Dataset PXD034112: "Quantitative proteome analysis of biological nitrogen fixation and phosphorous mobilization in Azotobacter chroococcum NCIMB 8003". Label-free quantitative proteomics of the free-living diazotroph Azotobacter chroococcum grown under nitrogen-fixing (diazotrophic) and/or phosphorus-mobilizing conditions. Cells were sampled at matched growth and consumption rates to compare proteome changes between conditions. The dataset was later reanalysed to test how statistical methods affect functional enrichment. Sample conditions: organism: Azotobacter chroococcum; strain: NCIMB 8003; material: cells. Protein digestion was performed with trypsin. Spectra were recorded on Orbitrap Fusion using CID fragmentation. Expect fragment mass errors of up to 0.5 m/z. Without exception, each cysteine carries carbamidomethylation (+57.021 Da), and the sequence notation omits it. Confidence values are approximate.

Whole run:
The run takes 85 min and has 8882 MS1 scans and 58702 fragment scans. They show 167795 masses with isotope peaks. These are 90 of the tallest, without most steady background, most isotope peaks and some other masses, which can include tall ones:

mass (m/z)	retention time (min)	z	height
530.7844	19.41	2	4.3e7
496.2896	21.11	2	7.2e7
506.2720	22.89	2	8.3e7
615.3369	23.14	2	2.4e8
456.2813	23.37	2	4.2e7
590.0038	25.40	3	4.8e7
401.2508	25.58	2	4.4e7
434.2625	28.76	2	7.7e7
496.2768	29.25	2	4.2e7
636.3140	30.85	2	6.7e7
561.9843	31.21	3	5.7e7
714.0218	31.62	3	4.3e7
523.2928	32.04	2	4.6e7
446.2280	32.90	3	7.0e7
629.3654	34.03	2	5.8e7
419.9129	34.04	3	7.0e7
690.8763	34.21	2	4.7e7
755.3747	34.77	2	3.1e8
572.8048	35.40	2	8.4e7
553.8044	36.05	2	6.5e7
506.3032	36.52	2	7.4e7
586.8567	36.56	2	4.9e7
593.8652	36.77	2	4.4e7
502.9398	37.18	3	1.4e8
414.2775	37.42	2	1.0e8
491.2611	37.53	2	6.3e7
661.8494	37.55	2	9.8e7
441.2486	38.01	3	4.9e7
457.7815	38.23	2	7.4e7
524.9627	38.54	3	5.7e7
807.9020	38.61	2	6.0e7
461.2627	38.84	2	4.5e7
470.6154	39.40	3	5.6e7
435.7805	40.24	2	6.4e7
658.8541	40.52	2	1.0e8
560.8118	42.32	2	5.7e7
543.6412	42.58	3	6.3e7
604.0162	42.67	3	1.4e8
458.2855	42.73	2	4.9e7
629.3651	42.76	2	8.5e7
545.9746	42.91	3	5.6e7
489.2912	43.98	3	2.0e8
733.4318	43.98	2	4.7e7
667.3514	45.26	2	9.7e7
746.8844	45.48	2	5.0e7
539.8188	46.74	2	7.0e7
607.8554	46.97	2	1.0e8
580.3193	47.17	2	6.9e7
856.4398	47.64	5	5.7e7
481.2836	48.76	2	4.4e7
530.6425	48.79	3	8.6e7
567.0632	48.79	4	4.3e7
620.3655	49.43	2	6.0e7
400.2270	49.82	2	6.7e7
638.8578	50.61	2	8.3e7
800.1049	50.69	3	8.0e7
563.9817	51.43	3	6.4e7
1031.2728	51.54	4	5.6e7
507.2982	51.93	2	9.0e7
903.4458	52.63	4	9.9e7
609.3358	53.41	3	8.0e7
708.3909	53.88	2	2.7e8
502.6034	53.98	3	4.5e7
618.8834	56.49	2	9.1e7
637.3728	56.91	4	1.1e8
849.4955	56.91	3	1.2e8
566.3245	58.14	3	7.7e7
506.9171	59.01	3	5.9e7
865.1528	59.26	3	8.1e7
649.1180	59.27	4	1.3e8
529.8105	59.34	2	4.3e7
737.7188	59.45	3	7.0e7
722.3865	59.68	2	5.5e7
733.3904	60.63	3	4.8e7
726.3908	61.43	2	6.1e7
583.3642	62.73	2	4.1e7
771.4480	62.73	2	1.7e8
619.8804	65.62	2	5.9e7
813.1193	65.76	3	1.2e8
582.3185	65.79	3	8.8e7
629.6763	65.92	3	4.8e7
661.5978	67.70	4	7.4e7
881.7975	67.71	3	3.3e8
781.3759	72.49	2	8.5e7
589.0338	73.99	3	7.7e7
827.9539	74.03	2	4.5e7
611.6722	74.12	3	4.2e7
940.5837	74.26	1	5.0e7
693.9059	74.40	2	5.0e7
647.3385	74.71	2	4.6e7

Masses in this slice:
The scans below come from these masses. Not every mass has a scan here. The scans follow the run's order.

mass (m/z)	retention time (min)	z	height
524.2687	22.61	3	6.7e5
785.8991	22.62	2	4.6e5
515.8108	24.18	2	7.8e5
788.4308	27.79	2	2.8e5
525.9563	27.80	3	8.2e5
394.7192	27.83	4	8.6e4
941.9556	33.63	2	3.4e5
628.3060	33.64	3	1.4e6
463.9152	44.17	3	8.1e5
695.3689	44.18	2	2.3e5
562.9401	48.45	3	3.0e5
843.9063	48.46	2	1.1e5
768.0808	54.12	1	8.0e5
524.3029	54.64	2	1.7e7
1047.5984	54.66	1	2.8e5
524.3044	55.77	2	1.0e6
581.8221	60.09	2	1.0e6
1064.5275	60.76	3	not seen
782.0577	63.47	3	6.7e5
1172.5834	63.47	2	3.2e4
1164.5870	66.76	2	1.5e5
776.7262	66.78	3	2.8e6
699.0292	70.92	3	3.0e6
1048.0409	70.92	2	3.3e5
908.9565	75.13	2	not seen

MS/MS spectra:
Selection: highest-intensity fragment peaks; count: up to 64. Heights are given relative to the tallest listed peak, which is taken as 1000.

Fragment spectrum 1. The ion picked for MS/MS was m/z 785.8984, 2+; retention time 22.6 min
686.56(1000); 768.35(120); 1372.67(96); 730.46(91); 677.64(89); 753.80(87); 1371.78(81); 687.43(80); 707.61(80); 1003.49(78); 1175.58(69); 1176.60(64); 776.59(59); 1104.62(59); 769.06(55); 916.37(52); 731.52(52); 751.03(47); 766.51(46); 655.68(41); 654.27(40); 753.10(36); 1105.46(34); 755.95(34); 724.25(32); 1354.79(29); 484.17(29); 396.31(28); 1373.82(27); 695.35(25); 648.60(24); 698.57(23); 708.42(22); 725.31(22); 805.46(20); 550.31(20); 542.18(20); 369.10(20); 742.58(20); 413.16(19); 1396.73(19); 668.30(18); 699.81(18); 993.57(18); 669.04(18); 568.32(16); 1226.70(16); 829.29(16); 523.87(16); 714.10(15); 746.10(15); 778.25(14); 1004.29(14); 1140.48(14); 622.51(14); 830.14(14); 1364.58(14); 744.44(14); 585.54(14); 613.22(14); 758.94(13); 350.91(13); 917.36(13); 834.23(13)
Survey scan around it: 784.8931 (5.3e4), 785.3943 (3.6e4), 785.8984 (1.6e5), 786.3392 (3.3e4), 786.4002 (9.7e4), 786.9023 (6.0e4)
Peak labels:
| m/z | ion |
|---|---|
| 542.18 | y4 |
| 730.46 | y6 |
| 916.37 | y8 |
| 1003.49 | y9 |
| 1104.62 | y10 |
| 1175.58 | y11 |
| 1371.78 | y13 |
| 686.56 | y13^2 |
| 655.68 | b7 |
| 1354.79 | y13-NH3 |
| 677.64 | y13-H2O^2 |
| 550.31 | b6-H2O |
| 731.52 | y6 13C |
| 917.36 | y8 13C |
| 1004.29 | y9 13C |
| 1105.46 | y10 13C |
| 1176.60 | y11 13C |
Assignment: AQPVATSSVSTEHEK - very high, 99%

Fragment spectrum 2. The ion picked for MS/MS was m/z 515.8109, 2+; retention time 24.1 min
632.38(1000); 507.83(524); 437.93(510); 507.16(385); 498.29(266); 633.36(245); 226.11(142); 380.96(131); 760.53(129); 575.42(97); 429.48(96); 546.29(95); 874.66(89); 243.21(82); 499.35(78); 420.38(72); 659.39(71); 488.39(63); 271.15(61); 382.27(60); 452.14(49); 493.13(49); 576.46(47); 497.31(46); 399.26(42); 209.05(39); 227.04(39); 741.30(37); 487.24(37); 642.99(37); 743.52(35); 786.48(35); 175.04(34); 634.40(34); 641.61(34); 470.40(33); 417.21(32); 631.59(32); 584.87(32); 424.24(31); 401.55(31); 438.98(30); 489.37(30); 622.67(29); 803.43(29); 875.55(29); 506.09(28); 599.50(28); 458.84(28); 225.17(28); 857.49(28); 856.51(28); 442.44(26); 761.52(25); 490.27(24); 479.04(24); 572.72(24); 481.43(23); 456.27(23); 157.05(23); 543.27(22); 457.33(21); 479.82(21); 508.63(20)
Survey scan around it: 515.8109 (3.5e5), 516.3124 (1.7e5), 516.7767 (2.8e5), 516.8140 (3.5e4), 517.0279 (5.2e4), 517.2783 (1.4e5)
Peak labels:
| m/z | ion |
|---|---|
| 488.39 | y4 |
| 575.42 | y5 |
| 632.38 | y6 |
| 760.53 | y7 |
| 380.96 | y7^2 |
| 874.66 | y8 |
| 437.93 | y8^2 |
| 157.05 | b2 |
| 271.15 | b3 |
| 399.26 | b4 |
| 456.27 | b5 |
| 543.27 | b6 |
| 470.40 | y4-H2O |
| 857.49 | y8-NH3 |
| 382.27 | b4-NH3 |
| 243.21 | a3 |
| 507.16 | precursor-H2O^2 |
| 576.46 | y5 13C |
| 633.36 | y6 13C |
| 761.52 | y7 13C |
| 875.55 | y8 13C |
Assignment: GVNKGSSLLR - very high, 99%

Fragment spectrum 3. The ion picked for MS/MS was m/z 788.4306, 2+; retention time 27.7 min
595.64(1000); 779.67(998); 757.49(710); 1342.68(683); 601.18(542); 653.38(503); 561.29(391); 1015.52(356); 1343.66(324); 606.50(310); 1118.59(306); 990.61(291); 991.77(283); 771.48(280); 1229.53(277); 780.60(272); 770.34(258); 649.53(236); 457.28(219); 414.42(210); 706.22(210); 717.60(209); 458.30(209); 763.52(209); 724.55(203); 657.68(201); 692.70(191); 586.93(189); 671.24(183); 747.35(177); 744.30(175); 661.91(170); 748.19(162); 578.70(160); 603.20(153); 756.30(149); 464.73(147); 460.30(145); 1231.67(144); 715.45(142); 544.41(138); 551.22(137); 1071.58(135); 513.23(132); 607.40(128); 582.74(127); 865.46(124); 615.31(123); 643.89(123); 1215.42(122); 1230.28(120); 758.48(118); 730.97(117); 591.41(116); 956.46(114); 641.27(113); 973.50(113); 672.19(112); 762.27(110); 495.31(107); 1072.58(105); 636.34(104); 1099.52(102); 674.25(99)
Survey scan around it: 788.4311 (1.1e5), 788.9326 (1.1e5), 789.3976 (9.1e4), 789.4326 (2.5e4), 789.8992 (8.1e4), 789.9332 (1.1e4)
Peak labels:
| m/z | ion |
|---|---|
| 460.30 | y4 |
| 561.29 | y5 |
| 747.35 | y7 |
| 990.61 | y9 |
| 1118.59 | y10 |
| 595.64 | y11^2 |
| 717.60 | y13^2 |
| 1015.52 | b10 |
| 1229.53 | b12 |
| 1342.68 | b13 |
| 544.41 | y5-NH3 |
| 973.50 | y9-NH3 |
| 1099.52 | b11-NH3 |
| 779.67 | precursor-H2O^2 |
| 1343.66 | b13 13C |
Assignment: AAEDAKSRGETLLSK - very high, 99%

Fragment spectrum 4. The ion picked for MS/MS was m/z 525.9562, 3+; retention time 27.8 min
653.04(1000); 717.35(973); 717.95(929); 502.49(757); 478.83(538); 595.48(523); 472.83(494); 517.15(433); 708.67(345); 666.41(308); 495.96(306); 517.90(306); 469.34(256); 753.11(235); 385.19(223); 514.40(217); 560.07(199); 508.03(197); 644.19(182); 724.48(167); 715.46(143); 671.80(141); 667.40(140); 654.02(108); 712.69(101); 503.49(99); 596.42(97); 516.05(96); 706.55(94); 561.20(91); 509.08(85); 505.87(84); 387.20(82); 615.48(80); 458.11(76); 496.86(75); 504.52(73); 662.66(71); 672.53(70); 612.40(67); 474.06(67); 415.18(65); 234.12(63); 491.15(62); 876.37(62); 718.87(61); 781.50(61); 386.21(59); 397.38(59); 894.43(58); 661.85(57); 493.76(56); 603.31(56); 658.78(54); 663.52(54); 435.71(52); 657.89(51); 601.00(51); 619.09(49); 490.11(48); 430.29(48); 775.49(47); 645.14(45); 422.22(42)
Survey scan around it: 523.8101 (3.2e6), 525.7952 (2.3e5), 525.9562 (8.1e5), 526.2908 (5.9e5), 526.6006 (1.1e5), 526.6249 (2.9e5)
Peak labels:
| m/z | ion |
|---|---|
| 234.12 | y2 |
| 495.96 | y9^2 |
| 560.07 | y10^2 |
| 595.48 | y11^2 |
| 653.04 | y12^2 |
| 717.35 | y13^2 |
| 478.83 | y13^3 |
| 753.11 | y14^2 |
| 502.49 | y14^3 |
| 387.20 | b4 |
| 458.11 | b5 |
| 415.18 | b8^2 |
| 615.48 | b12^2 |
| 671.80 | b13^2 |
| 715.46 | b14^2 |
| 706.55 | b14-H2O^2 |
Assignment: AAEDAKSRGETLLSK - very high, 99%

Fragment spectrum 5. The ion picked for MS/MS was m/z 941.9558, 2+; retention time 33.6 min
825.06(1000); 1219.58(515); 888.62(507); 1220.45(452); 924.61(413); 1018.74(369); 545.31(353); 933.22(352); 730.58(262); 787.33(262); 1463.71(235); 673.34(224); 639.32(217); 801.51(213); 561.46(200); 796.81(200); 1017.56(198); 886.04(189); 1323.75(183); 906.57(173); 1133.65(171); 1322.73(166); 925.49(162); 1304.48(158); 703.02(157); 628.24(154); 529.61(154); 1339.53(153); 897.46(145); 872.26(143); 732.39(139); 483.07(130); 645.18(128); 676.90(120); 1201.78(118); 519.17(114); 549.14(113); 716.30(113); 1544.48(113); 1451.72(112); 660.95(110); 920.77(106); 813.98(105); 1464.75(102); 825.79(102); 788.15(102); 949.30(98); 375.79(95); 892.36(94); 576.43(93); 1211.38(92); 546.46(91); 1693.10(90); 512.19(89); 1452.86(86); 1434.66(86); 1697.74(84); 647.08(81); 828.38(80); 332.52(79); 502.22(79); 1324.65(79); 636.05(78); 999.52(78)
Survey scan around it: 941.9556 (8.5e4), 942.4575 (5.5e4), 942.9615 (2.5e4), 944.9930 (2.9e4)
Peak labels:
| m/z | ion |
|---|---|
| 545.31 | y4 |
| 673.34 | y5 |
| 730.58 | y6 |
| 801.51 | y7 |
| 888.62 | y8 |
| 1017.56 | y9 |
| 1219.58 | y11 |
| 825.06 | y16^2 |
| 906.57 | y17^2 |
| 1451.72 | b15 |
| 999.52 | y9-H2O |
| 1434.66 | b15-NH3 |
| 933.22 | precursor-H2O^2 |
| 546.46 | y4 13C |
| 1220.45 | y11 13C |
| 1452.86 | b15 13C |
Assignment: AYGEGSVSDESAGKLQER - very high, 99%

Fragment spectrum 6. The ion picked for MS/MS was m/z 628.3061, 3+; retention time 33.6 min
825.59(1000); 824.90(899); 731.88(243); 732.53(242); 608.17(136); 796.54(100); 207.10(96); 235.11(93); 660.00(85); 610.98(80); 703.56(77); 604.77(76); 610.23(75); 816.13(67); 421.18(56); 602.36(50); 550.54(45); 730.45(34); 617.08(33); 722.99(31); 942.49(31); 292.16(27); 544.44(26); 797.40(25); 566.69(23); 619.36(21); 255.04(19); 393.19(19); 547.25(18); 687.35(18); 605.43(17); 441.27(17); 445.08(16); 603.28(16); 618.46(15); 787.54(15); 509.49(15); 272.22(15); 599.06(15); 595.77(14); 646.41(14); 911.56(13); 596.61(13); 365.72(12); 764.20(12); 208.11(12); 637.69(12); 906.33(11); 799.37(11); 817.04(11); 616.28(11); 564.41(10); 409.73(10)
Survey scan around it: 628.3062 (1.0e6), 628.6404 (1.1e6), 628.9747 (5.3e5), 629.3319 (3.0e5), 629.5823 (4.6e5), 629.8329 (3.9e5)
Peak labels:
| m/z | ion |
|---|---|
| 730.45 | y6 |
| 566.69 | y10^2 |
| 610.23 | y11^2 |
| 660.00 | y12^2 |
| 703.56 | y13^2 |
| 731.88 | y14^2 |
| 796.54 | y15^2 |
| 824.90 | y16^2 |
| 550.54 | y16^3 |
| 604.77 | y17^3 |
| 235.11 | b2 |
| 292.16 | b3 |
| 421.18 | b4 |
| 722.99 | y14-H2O^2 |
| 816.13 | y16-H2O^2 |
| 207.10 | a2 |
Assignment: AYGEGSVSDESAGKLQER - very high, 99%

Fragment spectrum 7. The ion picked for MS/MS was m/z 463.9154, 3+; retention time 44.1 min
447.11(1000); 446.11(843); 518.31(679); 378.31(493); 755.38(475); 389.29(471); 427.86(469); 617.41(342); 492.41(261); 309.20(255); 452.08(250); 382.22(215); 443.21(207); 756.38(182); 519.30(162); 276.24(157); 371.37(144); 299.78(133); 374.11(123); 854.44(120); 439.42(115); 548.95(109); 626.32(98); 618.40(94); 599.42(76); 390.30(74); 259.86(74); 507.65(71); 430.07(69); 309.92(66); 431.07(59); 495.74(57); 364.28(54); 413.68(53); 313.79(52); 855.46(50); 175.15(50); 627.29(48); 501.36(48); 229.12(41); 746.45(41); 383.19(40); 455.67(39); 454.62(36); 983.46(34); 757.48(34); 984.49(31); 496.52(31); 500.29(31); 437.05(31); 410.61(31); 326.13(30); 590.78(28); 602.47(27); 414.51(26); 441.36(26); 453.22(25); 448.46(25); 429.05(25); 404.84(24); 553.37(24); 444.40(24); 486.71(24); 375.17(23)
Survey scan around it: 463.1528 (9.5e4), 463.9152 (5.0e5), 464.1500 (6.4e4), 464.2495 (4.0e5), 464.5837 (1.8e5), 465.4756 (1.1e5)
Peak labels:
| m/z | ion |
|---|---|
| 175.15 | y1 |
| 276.24 | y2 |
| 389.29 | y3 |
| 518.31 | y4 |
| 617.41 | y5 |
| 309.20 | y5^2 |
| 746.45 | y6 |
| 374.11 | y6^2 |
| 447.11 | y7^2 |
| 602.47 | y10^2 |
| 371.37 | y3-H2O |
| 500.29 | y4-H2O |
| 382.22 | b4-H2O |
| 626.32 | b6-H2O |
| 755.38 | b7-H2O |
| 378.31 | b7-H2O^2 |
| 854.44 | b8-H2O |
| 427.86 | b8-H2O^2 |
| 492.41 | b9-H2O^2 |
| 548.95 | b10-H2O^2 |
| 390.30 | y3 13C |
| 519.30 | y4 13C |
| 618.40 | y5 13C |
| 627.29 | b6-H2O 13C |
| 756.38 | b7-H2O 13C |
Assignment: EGGRPFEVELTR - very high, 99%

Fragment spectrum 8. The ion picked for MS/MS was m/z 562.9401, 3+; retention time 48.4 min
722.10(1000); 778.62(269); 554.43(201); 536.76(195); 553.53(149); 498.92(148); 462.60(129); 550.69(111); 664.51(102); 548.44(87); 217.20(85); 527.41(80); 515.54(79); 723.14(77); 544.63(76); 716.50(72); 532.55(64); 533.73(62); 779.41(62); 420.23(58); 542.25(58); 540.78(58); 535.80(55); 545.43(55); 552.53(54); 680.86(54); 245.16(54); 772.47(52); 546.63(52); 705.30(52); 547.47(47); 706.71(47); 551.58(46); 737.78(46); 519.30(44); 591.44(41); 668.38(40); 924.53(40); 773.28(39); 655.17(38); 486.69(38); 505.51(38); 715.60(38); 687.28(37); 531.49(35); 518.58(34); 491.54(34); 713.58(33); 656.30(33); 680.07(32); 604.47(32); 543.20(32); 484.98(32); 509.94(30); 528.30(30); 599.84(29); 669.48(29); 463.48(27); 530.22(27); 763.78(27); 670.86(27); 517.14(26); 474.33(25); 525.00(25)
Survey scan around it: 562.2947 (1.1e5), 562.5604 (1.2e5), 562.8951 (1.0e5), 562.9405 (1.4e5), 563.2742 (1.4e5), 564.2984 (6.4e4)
Peak labels:
| m/z | ion |
|---|---|
| 664.51 | y11^2 |
| 722.10 | y12^2 |
| 778.62 | y13^2 |
| 245.16 | b2 |
| 217.20 | a2 |
Assignment: MLDENLDQHIEMAK - very high, 99%

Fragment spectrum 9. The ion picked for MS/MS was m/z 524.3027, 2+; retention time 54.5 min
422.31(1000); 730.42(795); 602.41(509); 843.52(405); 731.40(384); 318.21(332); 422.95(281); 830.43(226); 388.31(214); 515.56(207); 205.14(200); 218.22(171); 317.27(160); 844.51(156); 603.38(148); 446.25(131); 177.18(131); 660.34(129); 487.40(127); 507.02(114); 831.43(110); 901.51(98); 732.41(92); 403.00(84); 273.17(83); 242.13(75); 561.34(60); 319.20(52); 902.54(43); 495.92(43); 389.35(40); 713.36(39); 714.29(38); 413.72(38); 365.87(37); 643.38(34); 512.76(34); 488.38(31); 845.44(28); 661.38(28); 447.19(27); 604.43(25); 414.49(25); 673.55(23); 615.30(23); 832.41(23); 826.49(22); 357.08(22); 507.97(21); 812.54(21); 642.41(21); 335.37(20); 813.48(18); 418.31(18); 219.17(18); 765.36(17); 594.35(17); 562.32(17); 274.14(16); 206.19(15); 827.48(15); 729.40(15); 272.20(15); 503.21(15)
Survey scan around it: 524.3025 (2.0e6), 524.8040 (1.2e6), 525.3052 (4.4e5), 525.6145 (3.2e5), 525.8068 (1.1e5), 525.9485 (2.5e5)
Peak labels:
| m/z | ion |
|---|---|
| 218.22 | y2 |
| 317.27 | y3 |
| 388.31 | y4 |
| 487.40 | y5 |
| 602.41 | y6 |
| 730.42 | y7 |
| 365.87 | y7^2 |
| 843.52 | y8 |
| 422.31 | y8^2 |
| 495.92 | y9^2 |
| 205.14 | b2 |
| 318.21 | b3 |
| 446.25 | b4 |
| 561.34 | b5 |
| 660.34 | b6 |
| 830.43 | b8 |
| 901.51 | b9 |
| 826.49 | y8-NH3 |
| 642.41 | b6-H2O |
| 643.38 | b6-NH3 |
| 812.54 | b8-H2O |
| 177.18 | a2 |
| 515.56 | precursor-H2O^2 |
| 389.35 | y4 13C |
| 447.19 | b4 13C |
| 488.38 | y5 13C |
| 562.32 | b5 13C |
| 603.38 | y6 13C |
| 661.38 | b6 13C |
| 831.43 | b8 13C |
| 844.51 | y8 13C |
| 902.54 | b9 13C |
Assignment: GFLQDVAVAK - very high, 99%

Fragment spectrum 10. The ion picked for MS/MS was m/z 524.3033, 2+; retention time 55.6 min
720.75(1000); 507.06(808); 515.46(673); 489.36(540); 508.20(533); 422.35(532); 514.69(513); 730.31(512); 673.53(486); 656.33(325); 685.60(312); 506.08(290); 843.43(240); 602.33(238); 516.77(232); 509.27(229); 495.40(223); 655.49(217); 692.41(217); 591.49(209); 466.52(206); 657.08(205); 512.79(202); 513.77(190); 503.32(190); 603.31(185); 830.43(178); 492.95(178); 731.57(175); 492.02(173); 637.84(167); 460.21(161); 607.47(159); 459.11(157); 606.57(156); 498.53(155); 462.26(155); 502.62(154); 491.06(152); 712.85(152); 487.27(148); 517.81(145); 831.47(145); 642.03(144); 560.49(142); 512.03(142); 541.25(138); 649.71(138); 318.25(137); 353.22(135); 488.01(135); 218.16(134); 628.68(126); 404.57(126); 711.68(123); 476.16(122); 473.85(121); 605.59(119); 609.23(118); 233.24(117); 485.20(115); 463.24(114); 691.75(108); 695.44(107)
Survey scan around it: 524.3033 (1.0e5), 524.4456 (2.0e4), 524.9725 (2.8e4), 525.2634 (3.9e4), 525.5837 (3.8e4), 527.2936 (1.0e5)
The same precursor as scan 9. The peaks in common include scan 9's b3, b8, y2, y5, y6, y7, y8 and y8^2.
Peak labels:
| m/z | ion |
|---|---|
| 218.16 | y2 |
| 487.27 | y5 |
| 602.33 | y6 |
| 730.31 | y7 |
| 843.43 | y8 |
| 422.35 | y8^2 |
| 318.25 | b3 |
| 830.43 | b8 |
| 515.46 | precursor-H2O^2 |
Assignment: GFLQDVAVAK - very high, 99%

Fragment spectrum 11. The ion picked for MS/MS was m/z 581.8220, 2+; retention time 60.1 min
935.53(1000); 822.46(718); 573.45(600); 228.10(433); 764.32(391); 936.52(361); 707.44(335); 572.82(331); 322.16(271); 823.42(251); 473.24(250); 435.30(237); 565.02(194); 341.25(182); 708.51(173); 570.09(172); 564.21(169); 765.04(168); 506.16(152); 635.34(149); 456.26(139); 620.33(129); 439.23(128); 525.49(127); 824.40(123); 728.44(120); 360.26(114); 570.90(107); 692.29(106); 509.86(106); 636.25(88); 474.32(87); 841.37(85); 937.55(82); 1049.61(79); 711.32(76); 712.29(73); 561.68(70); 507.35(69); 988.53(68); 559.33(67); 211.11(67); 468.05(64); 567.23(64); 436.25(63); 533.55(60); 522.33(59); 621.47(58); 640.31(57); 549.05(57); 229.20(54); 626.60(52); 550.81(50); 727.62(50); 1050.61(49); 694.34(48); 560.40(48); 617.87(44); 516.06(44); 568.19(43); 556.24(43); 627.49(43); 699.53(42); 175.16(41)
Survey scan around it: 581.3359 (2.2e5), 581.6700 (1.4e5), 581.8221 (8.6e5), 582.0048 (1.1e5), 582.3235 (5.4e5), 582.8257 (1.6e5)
Peak labels:
| m/z | ion |
|---|---|
| 175.16 | y1 |
| 322.16 | y2 |
| 435.30 | y3 |
| 620.33 | y5 |
| 707.44 | y6 |
| 822.46 | y7 |
| 935.53 | y8 |
| 1049.61 | y9 |
| 525.49 | y9^2 |
| 228.10 | b2 |
| 341.25 | b3 |
| 456.26 | b4 |
| 728.44 | b7 |
| 841.37 | b8 |
| 988.53 | b9 |
| 211.11 | b2-NH3 |
| 439.23 | b4-NH3 |
| 640.31 | b6-NH3 |
| 711.32 | b7-NH3 |
| 572.82 | precursor-H2O^2 |
| 436.25 | y3 13C |
| 621.47 | y5 13C |
| 708.51 | y6 13C |
| 936.52 | y8 13C |
| 1050.61 | y9 13C |
Assignment: INLDSNALFR - very high, 99%

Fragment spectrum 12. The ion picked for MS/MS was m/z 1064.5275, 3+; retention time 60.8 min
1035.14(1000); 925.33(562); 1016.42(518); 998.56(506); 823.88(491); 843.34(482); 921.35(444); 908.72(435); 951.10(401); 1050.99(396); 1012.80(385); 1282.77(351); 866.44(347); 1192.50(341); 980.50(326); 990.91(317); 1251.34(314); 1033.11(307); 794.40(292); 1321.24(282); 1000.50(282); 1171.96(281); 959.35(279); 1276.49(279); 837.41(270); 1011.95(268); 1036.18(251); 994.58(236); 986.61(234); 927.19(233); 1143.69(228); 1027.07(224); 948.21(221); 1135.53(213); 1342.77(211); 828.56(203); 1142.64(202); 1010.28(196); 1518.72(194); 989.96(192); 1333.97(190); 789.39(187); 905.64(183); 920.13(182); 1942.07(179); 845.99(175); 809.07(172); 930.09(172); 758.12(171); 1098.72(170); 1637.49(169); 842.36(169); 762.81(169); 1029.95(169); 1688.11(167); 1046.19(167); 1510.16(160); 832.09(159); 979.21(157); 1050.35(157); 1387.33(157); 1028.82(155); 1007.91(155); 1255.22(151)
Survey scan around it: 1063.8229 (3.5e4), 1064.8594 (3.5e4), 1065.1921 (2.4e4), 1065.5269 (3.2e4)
Peak labels:
| m/z | ion |
|---|---|
| 908.72 | y8 |
| 1050.99 | y10 |
| 959.35 | y18^2 |
| 1016.42 | y19^2 |
| 998.56 | b9 |
| 843.34 | b15^2 |
| 951.10 | b17^2 |
| 1007.91 | b18^2 |
| 1142.64 | b21^2 |
| 1192.50 | b22^2 |
| 1688.11 | y16-NH3 |
| 1143.69 | b10-H2O |
Assignment: FVHGGEYHAYNPDVVNTLQAAVQQGDYAK - high, 90%

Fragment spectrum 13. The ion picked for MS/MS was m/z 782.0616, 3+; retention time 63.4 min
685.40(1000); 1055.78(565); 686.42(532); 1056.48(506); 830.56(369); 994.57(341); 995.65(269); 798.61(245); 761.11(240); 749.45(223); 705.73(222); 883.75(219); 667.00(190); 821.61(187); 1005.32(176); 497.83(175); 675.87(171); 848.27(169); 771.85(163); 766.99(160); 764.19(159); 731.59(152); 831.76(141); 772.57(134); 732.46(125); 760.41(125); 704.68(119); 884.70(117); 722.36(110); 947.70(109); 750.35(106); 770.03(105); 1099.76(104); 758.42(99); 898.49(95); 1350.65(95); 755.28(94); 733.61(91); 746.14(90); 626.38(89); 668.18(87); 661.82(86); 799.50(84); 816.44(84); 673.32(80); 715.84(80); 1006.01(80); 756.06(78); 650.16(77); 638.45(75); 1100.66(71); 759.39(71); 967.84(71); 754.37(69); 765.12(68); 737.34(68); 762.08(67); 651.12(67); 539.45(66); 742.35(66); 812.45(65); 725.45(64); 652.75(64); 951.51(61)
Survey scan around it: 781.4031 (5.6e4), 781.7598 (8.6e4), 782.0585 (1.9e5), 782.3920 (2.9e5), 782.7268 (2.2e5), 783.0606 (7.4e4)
Peak labels:
| m/z | ion |
|---|---|
| 685.40 | y6 |
| 994.57 | y9 |
| 497.83 | y9^2 |
| 705.73 | y12^2 |
| 798.61 | y13^2 |
| 848.27 | y14^2 |
| 883.75 | y15^2 |
| 947.70 | y16^2 |
| 1005.32 | y17^2 |
| 1055.78 | y18^2 |
| 650.16 | b6 |
| 749.45 | b7 |
| 1350.65 | b11 |
| 675.87 | b11^2 |
| 830.56 | b14^2 |
| 1099.76 | b19^2 |
| 667.00 | b11-H2O^2 |
| 771.85 | b13-H2O^2 |
| 821.61 | b14-H2O^2 |
| 686.42 | y6 13C |
| 750.35 | b7 13C |
| 995.65 | y9 13C |
Assignment: SM[+15.9949]TDQAVWDHYPIVPEKLAQ - very high, 99%

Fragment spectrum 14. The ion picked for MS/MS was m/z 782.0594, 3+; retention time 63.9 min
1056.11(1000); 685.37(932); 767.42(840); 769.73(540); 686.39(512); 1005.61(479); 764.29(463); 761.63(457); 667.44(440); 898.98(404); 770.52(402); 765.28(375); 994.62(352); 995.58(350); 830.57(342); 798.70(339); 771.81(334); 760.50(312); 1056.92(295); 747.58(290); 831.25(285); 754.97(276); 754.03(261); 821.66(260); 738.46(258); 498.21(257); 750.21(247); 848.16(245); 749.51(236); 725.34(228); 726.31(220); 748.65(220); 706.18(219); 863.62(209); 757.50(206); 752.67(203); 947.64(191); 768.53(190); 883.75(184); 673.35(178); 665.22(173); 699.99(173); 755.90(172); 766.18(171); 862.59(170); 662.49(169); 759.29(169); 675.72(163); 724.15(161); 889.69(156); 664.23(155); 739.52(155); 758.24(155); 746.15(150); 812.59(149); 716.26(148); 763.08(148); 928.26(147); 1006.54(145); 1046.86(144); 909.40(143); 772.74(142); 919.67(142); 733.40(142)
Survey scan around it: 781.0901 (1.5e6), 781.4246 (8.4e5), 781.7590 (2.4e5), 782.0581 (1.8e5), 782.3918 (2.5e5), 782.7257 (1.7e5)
Same precursor as scan 13. Shared peaks include that scan's b11^2, b14^2, y6, y9, y13^2, y14^2, y15^2 and y16^2.
Peak labels:
| m/z | ion |
|---|---|
| 685.37 | y6 |
| 994.62 | y9 |
| 798.70 | y13^2 |
| 848.16 | y14^2 |
| 883.75 | y15^2 |
| 947.64 | y16^2 |
| 675.72 | b11^2 |
| 830.57 | b14^2 |
| 686.39 | y6 13C |
Assignment: SM[+15.9949]TDQAVWDHYPIVPEKLAQ - high, 90%

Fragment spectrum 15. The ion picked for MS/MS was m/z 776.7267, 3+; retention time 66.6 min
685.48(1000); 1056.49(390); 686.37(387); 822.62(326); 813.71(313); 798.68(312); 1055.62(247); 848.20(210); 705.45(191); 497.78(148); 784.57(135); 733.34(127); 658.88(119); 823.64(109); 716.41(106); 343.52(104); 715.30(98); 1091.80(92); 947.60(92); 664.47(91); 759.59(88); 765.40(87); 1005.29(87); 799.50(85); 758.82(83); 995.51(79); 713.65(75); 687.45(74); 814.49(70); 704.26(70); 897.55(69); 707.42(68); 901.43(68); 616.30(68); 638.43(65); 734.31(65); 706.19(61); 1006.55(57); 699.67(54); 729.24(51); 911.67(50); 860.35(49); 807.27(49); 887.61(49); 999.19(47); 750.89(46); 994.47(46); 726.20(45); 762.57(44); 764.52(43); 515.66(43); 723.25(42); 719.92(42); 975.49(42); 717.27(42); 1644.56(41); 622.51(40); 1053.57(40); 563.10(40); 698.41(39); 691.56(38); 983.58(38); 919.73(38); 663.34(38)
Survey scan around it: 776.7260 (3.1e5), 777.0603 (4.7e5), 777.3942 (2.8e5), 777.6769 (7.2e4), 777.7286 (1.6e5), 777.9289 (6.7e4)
Against scan 14, the neutral mass is about 16.00 Da lighter. Recurring here: scan 14's y6, y9, y13^2, y14^2 and y16^2. Moved by the same mass, divided by the ion's charge: scan 14's b14^2 to 822.62.
Peak labels:
| m/z | ion |
|---|---|
| 685.48 | y6 |
| 343.52 | y6^2 |
| 784.57 | y7 |
| 897.55 | y8 |
| 994.47 | y9 |
| 497.78 | y9^2 |
| 798.68 | y13^2 |
| 848.20 | y14^2 |
| 947.60 | y16^2 |
| 1005.29 | y17^2 |
| 1055.62 | y18^2 |
| 563.10 | b5 |
| 733.34 | b7 |
| 822.62 | b14^2 |
| 1056.49 | b18^2 |
| 1091.80 | b19^2 |
| 616.30 | b6-H2O |
| 715.30 | b7-H2O |
| 901.43 | b8-H2O |
| 658.88 | b11-H2O^2 |
| 707.42 | b12-H2O^2 |
| 813.71 | b14-H2O^2 |
| 1006.55 | a9 |
| 705.45 | y12^2 or a7 |
| 716.41 | b12^2 or b7-NH3 |
| 686.37 | y6 13C |
| 734.31 | b7 13C |
Assignment: SMTDQAVWDHYPIVPEKLAQ - very high, 99%

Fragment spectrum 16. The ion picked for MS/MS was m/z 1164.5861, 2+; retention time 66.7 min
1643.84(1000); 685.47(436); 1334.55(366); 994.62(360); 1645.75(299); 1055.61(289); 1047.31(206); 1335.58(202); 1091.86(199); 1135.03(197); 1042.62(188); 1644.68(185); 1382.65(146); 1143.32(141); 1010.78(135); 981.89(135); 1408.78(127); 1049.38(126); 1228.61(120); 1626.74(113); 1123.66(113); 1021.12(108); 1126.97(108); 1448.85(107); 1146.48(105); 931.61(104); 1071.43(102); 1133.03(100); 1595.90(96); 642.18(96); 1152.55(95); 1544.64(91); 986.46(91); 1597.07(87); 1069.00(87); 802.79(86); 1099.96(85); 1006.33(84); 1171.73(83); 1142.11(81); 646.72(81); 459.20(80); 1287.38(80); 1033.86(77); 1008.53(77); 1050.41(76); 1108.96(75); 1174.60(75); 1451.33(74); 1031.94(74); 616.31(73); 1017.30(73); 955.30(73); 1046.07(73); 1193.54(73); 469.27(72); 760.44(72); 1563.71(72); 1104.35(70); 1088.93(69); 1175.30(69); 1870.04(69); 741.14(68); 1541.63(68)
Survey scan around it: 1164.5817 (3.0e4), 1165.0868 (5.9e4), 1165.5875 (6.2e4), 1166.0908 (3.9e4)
The same neutral mass as scan 15, in a different charge state and at about the same time. Shared peaks include scan 15's b19^2, y6, y9 and y18^2.
Peak labels:
| m/z | ion |
|---|---|
| 459.20 | y4 |
| 685.47 | y6 |
| 994.62 | y9 |
| 1595.90 | y13 |
| 1055.61 | y18^2 |
| 1171.73 | b10 |
| 1334.55 | b11 |
| 1544.64 | b13 |
| 1643.84 | b14 |
| 1870.04 | b16 |
| 1091.86 | b19^2 |
| 616.31 | b6-H2O |
| 1017.30 | b9-NH3 |
| 1626.74 | b14-NH3 |
| 1006.33 | a9 |
| 1335.58 | b11 13C |
| 1597.07 | y13 13C |
| 1644.68 | b14 13C |
Assignment: SMTDQAVWDHYPIVPEKLAQ - high, 90%

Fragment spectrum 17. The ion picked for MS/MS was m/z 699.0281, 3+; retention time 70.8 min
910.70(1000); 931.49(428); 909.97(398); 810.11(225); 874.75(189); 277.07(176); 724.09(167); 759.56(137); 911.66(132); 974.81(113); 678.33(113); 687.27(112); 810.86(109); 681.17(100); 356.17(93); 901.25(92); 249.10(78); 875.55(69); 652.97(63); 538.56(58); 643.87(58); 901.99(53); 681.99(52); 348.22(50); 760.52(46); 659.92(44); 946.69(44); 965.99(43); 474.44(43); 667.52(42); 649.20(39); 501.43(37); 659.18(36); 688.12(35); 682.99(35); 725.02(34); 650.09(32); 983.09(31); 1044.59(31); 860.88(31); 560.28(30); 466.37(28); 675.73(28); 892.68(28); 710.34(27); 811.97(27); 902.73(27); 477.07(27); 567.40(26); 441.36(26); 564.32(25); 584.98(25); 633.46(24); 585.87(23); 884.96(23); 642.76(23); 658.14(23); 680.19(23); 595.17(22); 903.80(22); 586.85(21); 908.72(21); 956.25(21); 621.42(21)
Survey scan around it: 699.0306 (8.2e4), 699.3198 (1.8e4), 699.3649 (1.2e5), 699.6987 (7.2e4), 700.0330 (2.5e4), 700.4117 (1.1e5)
Peak labels:
| m/z | ion |
|---|---|
| 678.33 | y5 |
| 724.09 | y11^2 |
| 759.56 | y12^2 |
| 810.11 | y13^2 |
| 874.75 | y14^2 |
| 909.97 | y15^2 |
| 974.81 | y16^2 |
| 277.07 | b2 |
| 348.22 | b3 |
| 649.20 | b6 |
| 652.97 | b11^2 |
| 249.10 | a2 |
| 901.25 | y15-H2O^2 or y15-NH3^2 |
Assignment: FEAETAEELQRIQEVFR - very high, 99%

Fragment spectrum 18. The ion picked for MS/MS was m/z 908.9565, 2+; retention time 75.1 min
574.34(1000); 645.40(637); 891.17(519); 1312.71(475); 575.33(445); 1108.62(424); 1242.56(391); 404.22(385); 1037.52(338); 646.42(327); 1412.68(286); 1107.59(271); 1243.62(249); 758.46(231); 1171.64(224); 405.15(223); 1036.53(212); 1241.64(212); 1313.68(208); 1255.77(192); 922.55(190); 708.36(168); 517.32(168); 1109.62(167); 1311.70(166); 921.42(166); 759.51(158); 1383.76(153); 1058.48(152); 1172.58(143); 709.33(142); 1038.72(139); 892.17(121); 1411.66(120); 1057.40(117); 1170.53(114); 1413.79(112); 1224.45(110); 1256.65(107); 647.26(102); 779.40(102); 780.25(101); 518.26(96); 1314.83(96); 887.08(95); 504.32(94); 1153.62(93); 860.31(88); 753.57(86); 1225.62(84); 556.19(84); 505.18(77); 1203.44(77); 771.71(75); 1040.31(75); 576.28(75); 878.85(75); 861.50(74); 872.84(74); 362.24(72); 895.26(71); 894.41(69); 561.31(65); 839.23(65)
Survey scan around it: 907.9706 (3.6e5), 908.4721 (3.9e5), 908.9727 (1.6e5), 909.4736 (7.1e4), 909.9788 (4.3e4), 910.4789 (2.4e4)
Peak labels:
| m/z | ion |
|---|---|
| 404.22 | y3 |
| 517.32 | y4 |
| 574.34 | y5 |
| 645.40 | y6 |
| 758.46 | y7 |
| 921.42 | y8 |
| 1036.53 | y9 |
| 1107.59 | y10 |
| 1311.70 | y12 |
| 1172.58 | b11 |
| 1243.62 | b12 |
| 575.33 | y5 13C |
| 646.42 | y6 13C |
Assignment: TFDAAGFADYLAGLTQR - very high, 99%

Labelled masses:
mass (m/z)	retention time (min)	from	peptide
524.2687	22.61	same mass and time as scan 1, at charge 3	AQPVATSSVSTEHEK
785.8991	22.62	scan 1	AQPVATSSVSTEHEK
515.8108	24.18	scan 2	GVNKGSSLLR
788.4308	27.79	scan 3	AAEDAKSRGETLLSK
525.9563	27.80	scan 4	AAEDAKSRGETLLSK
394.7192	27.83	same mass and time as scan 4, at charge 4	AAEDAKSRGETLLSK
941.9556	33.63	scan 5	AYGEGSVSDESAGKLQER
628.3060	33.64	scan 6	AYGEGSVSDESAGKLQER
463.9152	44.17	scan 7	EGGRPFEVELTR
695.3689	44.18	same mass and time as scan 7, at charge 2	EGGRPFEVELTR
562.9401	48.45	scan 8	MLDENLDQHIEMAK
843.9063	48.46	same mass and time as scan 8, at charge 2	MLDENLDQHIEMAK
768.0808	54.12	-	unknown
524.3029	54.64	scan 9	GFLQDVAVAK
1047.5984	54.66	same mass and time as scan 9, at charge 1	GFLQDVAVAK
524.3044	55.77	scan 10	GFLQDVAVAK
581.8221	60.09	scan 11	INLDSNALFR
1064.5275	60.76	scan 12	FVHGGEYHAYNPDVVNTLQAAVQQGDYAK
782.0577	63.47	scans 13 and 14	SM[+15.9949]TDQAVWDHYPIVPEKLAQ
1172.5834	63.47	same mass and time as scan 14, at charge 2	SM[+15.9949]TDQAVWDHYPIVPEKLAQ
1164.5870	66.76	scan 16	SMTDQAVWDHYPIVPEKLAQ
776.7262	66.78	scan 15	SMTDQAVWDHYPIVPEKLAQ
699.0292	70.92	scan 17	FEAETAEELQRIQEVFR
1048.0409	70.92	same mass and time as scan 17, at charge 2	FEAETAEELQRIQEVFR
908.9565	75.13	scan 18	TFDAAGFADYLAGLTQR